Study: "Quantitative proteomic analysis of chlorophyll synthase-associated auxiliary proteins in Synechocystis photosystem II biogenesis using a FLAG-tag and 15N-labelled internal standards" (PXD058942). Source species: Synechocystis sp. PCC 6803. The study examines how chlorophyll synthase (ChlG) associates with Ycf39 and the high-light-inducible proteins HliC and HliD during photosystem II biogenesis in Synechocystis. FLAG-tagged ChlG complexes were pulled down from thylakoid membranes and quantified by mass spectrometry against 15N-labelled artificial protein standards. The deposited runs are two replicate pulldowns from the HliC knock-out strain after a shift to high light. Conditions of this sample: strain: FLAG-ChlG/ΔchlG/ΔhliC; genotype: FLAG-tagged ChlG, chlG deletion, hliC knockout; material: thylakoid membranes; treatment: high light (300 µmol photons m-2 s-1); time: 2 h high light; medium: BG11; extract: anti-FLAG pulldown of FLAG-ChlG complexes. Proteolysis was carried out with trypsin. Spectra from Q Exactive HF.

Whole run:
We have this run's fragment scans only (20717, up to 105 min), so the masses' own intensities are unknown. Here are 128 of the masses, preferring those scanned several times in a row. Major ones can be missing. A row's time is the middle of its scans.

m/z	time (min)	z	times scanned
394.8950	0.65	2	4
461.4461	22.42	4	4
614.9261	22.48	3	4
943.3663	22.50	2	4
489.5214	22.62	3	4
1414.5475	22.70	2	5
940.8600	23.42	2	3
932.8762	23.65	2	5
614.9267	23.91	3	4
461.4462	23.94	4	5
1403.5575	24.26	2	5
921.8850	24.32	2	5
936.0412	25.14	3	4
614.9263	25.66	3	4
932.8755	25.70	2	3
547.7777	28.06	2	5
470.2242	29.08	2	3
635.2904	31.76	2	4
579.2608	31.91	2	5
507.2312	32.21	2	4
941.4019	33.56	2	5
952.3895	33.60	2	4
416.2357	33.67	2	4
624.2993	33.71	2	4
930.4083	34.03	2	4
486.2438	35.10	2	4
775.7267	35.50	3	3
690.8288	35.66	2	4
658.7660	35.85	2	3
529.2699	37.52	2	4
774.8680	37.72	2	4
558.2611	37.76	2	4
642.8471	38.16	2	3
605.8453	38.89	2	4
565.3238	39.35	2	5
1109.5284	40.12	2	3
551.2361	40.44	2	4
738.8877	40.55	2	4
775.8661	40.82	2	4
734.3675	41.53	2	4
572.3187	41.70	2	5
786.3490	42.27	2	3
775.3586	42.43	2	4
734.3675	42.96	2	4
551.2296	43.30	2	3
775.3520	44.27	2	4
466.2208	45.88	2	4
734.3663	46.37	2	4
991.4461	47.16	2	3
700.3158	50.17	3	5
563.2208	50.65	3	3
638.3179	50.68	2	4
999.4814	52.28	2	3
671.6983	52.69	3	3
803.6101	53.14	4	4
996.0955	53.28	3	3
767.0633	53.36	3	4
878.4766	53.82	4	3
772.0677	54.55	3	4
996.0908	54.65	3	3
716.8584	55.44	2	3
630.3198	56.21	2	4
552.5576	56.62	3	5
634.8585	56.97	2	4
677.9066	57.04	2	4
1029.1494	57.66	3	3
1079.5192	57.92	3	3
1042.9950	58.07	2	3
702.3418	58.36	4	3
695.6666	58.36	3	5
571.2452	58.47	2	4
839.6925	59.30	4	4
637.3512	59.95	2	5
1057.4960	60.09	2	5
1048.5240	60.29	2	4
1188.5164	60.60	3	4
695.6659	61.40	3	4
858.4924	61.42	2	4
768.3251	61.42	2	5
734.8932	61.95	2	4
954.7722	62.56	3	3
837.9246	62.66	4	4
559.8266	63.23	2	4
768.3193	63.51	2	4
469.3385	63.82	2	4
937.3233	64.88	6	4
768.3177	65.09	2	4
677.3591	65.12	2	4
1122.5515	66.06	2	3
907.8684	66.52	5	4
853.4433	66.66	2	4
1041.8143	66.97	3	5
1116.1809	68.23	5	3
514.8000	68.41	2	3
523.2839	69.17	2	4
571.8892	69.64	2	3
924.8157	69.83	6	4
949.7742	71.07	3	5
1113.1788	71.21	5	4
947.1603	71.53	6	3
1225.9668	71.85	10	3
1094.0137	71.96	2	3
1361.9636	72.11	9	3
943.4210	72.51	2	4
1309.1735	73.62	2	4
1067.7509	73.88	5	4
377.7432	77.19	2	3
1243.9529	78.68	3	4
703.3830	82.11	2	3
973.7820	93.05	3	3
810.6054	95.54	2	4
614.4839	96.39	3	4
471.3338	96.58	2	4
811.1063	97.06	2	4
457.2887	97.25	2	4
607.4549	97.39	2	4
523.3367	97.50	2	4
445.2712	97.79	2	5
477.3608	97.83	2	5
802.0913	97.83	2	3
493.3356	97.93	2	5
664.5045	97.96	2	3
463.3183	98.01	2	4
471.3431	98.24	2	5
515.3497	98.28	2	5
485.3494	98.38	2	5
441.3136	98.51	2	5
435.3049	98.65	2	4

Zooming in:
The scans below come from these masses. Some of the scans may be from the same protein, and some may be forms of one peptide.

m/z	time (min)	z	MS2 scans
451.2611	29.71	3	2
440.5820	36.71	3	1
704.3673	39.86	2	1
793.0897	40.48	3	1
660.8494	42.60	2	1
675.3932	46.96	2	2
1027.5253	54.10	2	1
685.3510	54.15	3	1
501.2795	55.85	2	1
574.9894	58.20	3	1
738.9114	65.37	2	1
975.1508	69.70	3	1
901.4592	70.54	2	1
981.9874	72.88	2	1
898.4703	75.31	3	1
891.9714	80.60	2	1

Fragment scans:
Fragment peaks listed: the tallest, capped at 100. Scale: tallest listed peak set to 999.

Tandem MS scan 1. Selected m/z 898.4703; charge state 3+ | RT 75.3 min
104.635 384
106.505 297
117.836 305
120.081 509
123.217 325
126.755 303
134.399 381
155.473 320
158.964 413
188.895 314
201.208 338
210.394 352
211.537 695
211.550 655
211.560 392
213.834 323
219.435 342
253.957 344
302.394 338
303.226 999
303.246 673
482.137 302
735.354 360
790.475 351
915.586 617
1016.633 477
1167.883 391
Fragment annotation: 915.586 -> y9 | 120.081 -> imm F | 1016.633 -> y10
Ranking:
- ALAGQEAWSPM[+15.9949]EEFLTGTTAILVLK via the M+1 peak (about even, 60%)
Source protein: Large ribosomal subunit protein uL10 (rplJ, P23350), if the peptide is right

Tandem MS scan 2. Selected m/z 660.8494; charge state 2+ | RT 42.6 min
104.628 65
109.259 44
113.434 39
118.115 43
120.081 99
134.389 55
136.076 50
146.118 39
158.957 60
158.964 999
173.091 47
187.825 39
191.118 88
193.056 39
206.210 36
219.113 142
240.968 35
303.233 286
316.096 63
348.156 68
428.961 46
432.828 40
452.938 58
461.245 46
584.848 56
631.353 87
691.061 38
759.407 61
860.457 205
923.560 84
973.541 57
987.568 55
Fragment annotation: 860.457 -> b8 | 219.113 -> b2 | 120.081 -> imm F | 191.118 -> a2 | 631.353 -> y7 | 348.156 -> b3 | 759.407 -> y8 | 973.541 -> y10 | 461.245 -> b4
Ranking:
- FAELTQAVAGTGR (almost certain, 99%)
Source protein: Protein translocase subunit SecD (secD, Q55610)

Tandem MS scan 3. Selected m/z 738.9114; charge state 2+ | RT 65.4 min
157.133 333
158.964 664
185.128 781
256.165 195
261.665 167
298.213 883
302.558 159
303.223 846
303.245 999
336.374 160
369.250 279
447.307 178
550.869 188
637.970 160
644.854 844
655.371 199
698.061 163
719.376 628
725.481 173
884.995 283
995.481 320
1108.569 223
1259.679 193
Fragment annotation: 298.213 -> b3 | 185.128 -> b2 | 719.376 -> y7 | 157.133 -> a2 | 995.481 -> y9 | 369.250 -> b4 | 1108.569 -> y10
Ranking:
- ALLALFEPM[+15.9949]GLTGK (highly likely, 90%)
Source protein: Protein translocase subunit SecD (secD, Q55610)

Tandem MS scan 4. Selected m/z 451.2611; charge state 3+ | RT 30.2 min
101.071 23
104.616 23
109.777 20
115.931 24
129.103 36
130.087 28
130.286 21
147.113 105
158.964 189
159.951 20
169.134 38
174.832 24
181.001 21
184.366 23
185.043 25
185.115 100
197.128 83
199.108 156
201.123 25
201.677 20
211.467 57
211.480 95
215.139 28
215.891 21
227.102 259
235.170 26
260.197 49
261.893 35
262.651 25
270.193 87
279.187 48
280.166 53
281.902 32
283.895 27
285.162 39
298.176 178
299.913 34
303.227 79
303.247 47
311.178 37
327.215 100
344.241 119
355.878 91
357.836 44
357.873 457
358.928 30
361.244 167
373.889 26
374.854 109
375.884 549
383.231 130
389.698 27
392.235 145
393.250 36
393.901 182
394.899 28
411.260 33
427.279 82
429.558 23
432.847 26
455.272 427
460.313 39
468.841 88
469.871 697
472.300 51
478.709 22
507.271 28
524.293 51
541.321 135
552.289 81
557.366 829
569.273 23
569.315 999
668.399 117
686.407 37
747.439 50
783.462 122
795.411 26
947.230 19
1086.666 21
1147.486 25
Fragment annotation: 569.315 -> b5 | 557.366 -> y5 | 455.272 -> b4 | 227.102 -> internal-PE | 298.176 -> internal-PVT | 361.244 -> y3 | 199.108 -> internal-PE-CO | 392.235 -> y7²⁺ | 541.321 -> a5 | 383.231 -> y7-H2O²⁺ | 783.462 -> y7 | 668.399 -> y6-H2O | 147.113 -> y1 | 327.215 -> b3 | 270.193 -> b2 | 197.128 -> internal-PV | 427.279 -> a4 | 552.289 -> b5-NH3 | 280.166 -> internal-PVT-H2O | 260.197 -> y2 | 279.187 -> y5²⁺ | 285.162 -> b5²⁺ | 460.313 -> y4 | 169.134 -> internal-PV-CO | 686.407 -> y6 | 129.103 -> y1-H2O | 411.260 -> internal-PVTI | 130.087 -> y1-NH3 | 215.139 -> internal-TI | 389.698 -> b7-NH3²⁺ | 795.411 -> b7 | 201.123 -> internal-VT | 101.071 -> imm Q
Ranking:
- RIGQNPEPVTIK (almost certain, 99%)
Source protein: Photosystem I reaction center subunit II (psaD, P19569)

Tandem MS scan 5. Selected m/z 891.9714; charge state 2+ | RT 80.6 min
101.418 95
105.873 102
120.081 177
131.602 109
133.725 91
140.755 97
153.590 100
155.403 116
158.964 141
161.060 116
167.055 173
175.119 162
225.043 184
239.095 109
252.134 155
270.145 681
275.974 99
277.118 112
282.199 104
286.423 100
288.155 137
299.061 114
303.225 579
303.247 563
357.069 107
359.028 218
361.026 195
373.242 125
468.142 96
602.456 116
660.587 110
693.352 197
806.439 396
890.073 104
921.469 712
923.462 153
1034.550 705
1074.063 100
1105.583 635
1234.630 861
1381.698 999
Fragment annotation: 1381.698 -> y11 | 1234.630 -> y10 | 921.469 -> y7 | 1034.550 -> y8 | 270.145 -> b3-H2O | 1105.583 -> y9 | 806.439 -> y6 | 693.352 -> y5 | 120.081 -> imm F | 175.119 -> y1 | 288.155 -> b3 | 277.118 -> internal-FE
Ranking:
- LSSLFEAIDLFEIER via the M+1 peak (almost certain, 99%)
Source protein: Slr1870 protein (slr1870, P73622)

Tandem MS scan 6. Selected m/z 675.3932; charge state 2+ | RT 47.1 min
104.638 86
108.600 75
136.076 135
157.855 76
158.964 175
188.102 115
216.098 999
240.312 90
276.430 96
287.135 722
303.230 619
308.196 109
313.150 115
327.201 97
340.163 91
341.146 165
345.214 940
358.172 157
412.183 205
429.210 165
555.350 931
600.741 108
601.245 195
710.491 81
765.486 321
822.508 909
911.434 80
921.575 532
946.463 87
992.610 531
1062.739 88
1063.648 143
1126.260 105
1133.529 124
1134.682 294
Fragment annotation: 216.098 -> b2 | 345.214 -> y3 | 555.350 -> y5 | 822.508 -> y8 | 287.135 -> b3 | 921.575 -> y9 | 992.610 -> y10 | 765.486 -> y7 | 1134.682 -> y12 | 412.183 -> b5-NH3 | 429.210 -> b5 | 341.146 -> b4-NH3 | 358.172 -> b4 | 1063.648 -> y11 | 188.102 -> a2 | 308.196 -> internal-PIP | 327.201 -> y3-H2O | 340.163 -> b4-H2O
Ranking:
- TNAAAVGPIPLPTK (almost certain, 99%)
Source protein: Small ribosomal subunit protein uS10 (rpsJ, P74226)

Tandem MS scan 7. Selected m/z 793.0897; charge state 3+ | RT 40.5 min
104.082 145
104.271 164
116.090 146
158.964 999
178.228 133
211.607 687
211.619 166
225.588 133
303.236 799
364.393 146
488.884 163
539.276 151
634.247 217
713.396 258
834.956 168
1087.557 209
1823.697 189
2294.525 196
Fragment annotation: 713.396 -> y8 | 1087.557 -> y12 | 539.276 -> b10²⁺
Ranking:
- IVAYHEVGHALVGAVM[+15.9949]PGGGQVAK via the M+1 peak (about even, 60%)
Source protein: ATP-dependent zinc metalloprotease FtsH 4 (ftsH4, P73437), if the peptide is right

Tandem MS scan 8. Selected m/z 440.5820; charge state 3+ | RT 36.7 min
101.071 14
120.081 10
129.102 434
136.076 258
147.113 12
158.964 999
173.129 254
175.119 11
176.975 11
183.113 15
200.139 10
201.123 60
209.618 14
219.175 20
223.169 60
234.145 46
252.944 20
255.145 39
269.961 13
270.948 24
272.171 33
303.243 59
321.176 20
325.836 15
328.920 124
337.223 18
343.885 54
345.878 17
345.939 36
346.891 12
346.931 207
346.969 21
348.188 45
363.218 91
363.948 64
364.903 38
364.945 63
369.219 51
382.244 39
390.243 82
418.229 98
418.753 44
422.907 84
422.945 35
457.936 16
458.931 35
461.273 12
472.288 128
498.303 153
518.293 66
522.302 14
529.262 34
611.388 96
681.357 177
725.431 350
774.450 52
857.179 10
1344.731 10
Fragment annotation: 129.102 -> y1-H2O | 136.076 -> imm Y | 498.303 -> b4 | 418.229 -> y4 | 611.388 -> b5 | 774.450 -> b6 | 234.145 -> y2 | 529.262 -> y5-NH3 | 321.176 -> y3 | 209.618 -> y4²⁺ | 101.071 -> imm Q | 147.113 -> y1
Ranking:
- RIIDIYQPSSK (almost certain, 99%)
Source protein: Small ribosomal subunit protein uS10 (rpsJ, P74226)

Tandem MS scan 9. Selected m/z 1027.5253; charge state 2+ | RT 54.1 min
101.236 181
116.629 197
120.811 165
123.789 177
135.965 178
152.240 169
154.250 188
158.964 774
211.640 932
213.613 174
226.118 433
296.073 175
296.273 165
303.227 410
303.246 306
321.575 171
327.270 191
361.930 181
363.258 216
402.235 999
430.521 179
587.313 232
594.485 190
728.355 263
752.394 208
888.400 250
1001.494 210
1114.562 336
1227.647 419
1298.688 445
Fragment annotation: 402.235 -> y4 | 1298.688 -> y13 | 226.118 -> b2 | 1227.647 -> y12 | 1114.562 -> y11 | 888.400 -> y9 | 587.313 -> y6 | 1001.494 -> y10
Ranking:
- PQSESNIALLIDADNAPASK (highly likely, 90%)
Source protein: Slr1870 protein (slr1870, P73622)

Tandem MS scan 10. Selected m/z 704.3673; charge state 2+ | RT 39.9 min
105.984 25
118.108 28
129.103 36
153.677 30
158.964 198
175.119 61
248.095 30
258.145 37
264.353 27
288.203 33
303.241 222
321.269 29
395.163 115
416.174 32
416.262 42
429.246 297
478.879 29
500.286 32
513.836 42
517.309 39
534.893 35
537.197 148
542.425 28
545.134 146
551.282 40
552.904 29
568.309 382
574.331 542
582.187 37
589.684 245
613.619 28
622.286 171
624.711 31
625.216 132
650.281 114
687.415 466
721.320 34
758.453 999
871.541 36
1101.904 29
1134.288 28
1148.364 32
Fragment annotation: 758.453 -> y7 | 574.331 -> y5 | 687.415 -> y6 | 622.286 -> a5 | 537.197 -> b4 | 650.281 -> b5 | 175.119 -> y1 | 416.262 -> y3 | 517.309 -> y4 | 258.145 -> b2 | 871.541 -> y8 | 721.320 -> b6 | 288.203 -> y2 | 500.286 -> y4-NH3
Ranking:
- KEQC[+47.9847]LALGTQLR (more likely than not, 80%)
Source protein: Photosystem I reaction center subunit II (psaD, P19569), if the peptide is right

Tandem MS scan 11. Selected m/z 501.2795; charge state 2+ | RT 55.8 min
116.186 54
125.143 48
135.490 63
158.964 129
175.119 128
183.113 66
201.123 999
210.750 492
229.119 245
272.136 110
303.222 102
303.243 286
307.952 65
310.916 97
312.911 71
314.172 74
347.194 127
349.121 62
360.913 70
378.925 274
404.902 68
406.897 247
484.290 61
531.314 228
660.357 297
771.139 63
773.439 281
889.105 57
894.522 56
Fragment annotation: 201.123 -> a2 | 660.357 -> y6 | 773.439 -> y7 | 229.119 -> b2 | 531.314 -> y5 | 347.194 -> y3 | 314.172 -> internal-LEA
Ranking:
- DLLEAIAEK (almost certain, 98%)
Source protein: ATP-dependent zinc metalloprotease FtsH 4 (ftsH4, P73437)

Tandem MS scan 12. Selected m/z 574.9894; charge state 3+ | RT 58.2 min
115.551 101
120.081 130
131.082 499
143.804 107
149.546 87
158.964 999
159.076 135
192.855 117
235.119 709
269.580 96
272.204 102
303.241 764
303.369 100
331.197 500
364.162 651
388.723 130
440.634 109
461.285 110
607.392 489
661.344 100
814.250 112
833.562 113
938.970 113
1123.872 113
Fragment annotation: 131.082 -> a2 | 607.392 -> y5 | 159.076 -> b2 | 120.081 -> imm F | 833.562 -> y7 | 461.285 -> internal-ILPH
Ranking:
- SADFNNLQILPHILK (about even, 60%)
Source protein: NAD(P)H-quinone oxidoreductase subunit H (ndhH, P27724), if the peptide is right

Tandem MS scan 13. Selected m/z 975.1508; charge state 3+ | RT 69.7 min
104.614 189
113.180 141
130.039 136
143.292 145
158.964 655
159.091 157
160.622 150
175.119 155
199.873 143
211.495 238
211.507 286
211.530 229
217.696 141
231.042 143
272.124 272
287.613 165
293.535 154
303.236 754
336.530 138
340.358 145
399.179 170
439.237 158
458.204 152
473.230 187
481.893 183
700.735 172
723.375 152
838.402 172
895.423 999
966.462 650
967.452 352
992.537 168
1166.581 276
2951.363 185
Fragment annotation: 175.119 -> y1
Ranking:
- SLLYSDVTRPGGN[+0.9840]MYTTRRYAAC[+57.0215]IR via the M+1 peak (about even, 45%)
- SLLYSDVTRPGGNMYTTRRYAAC[+57.0215]IR via the M+2 peak (less likely, 10%)
Deamidation and a 13C precursor both add about 1 Da.
Source protein: Allophycocyanin beta chain (apcB, Q01952), if the peptide is right

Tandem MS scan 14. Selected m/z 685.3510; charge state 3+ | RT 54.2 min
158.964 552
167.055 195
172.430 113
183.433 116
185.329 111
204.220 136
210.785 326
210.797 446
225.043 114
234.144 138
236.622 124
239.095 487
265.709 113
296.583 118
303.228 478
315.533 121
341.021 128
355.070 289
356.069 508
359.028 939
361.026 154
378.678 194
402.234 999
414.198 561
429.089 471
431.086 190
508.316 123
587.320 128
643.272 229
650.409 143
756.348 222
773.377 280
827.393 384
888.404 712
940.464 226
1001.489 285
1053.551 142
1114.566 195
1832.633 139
The same neutral mass as scan 9, in a different charge state and at about the same time. The peaks in common include that scan's y4, y6, y9, y10 and y11.
Fragment annotation: 402.234 -> y4 | 888.404 -> y9 | 827.393 -> b8 | 1001.489 -> y10 | 773.377 -> y8 | 643.272 -> b6 | 940.464 -> b9 | 756.348 -> b7 | 1114.566 -> y11 | 378.678 -> y8-NH3²⁺ | 1053.551 -> b10 | 234.144 -> y2 | 587.320 -> y6
Ranking:
- PQSESNIALLIDADNAPASK (almost certain, 99%)
Source protein: Slr1870 protein (slr1870, P73622)

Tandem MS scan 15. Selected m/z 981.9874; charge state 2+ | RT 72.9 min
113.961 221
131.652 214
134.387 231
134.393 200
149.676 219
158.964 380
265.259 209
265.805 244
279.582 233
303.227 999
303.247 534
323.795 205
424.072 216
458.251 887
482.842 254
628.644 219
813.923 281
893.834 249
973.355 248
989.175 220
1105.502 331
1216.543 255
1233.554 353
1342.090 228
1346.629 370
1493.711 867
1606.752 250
Fragment annotation: 458.251 -> y3 | 1493.711 -> y12 | 1346.629 -> y11 | 1233.554 -> y10 | 1105.502 -> y9 | 1216.543 -> y10-NH3
Ranking:
- GELGIFIQGNDDVFPWR (highly likely, 90%)
Source protein: NAD(P)H-quinone oxidoreductase subunit H (ndhH, P27724)

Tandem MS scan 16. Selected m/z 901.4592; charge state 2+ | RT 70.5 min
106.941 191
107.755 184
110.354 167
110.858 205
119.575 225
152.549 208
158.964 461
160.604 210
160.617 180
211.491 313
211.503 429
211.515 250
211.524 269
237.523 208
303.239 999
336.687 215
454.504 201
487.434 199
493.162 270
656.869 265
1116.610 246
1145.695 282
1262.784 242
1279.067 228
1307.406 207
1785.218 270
Fragment annotation: 1145.695 -> y10 | 493.162 -> b4
Ranking:
- TEM[+15.9949]DYLVLENFVLAK via the M+1 peak (about even, 60%)
Source protein: Uncharacterized protein sll1178 (sll1178, P74178), if the peptide is right

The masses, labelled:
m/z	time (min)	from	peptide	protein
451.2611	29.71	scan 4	RIGQNPEPVTIK	psaD
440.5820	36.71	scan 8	RIIDIYQPSSK	rpsJ
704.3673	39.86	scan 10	KEQC[+47.9847]LALGTQLR (uncertain)	psaD, if the peptide is right
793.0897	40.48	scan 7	IVAYHEVGHALVGAVM[+15.9949]PGGGQVAK via the M+1 peak (uncertain)	ftsH4, if the peptide is right
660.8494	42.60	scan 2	FAELTQAVAGTGR	secD
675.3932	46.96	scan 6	TNAAAVGPIPLPTK	rpsJ
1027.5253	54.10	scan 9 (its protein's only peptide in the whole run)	PQSESNIALLIDADNAPASK	Slr1870 protein (P73622) (rests on one peptide)
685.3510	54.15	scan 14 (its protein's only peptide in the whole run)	PQSESNIALLIDADNAPASK	Slr1870 protein (P73622) (rests on one peptide)
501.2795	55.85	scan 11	DLLEAIAEK	ftsH4
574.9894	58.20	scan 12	SADFNNLQILPHILK (uncertain)	ndhH, if the peptide is right
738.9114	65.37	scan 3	ALLALFEPM[+15.9949]GLTGK	secD
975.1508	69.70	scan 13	SLLYSDVTRPGGN[+0.9840]MYTTRRYAAC[+57.0215]IR via the M+1 peak (only a guess)	apcB, if the peptide is right
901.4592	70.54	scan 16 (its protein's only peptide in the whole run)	TEM[+15.9949]DYLVLENFVLAK via the M+1 peak (uncertain)	sll1178, if the peptide is right (rests on one peptide)
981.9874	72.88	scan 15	GELGIFIQGNDDVFPWR	ndhH
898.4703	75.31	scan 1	ALAGQEAWSPM[+15.9949]EEFLTGTTAILVLK via the M+1 peak (uncertain)	rplJ, if the peptide is right
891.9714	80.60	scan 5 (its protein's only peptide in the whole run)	LSSLFEAIDLFEIER via the M+1 peak	Slr1870 protein (P73622) (rests on one peptide)

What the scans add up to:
- Scans 2 and 3: 2 peptides of Protein translocase subunit SecD (secD, Q55610). These scans cover residues 165-178 and 208-220 of its 472 residues.
- Scans 5, 9 and 14: 2 peptides of Slr1870 protein (slr1870, P73622). These scans cover residues 2-21 and 216-230 of its 249 residues.
- Scans 6 and 8: 2 peptides of Small ribosomal subunit protein uS10 (rpsJ, P74226). These scans cover residues 35-48 and 75-85 of its 105 residues.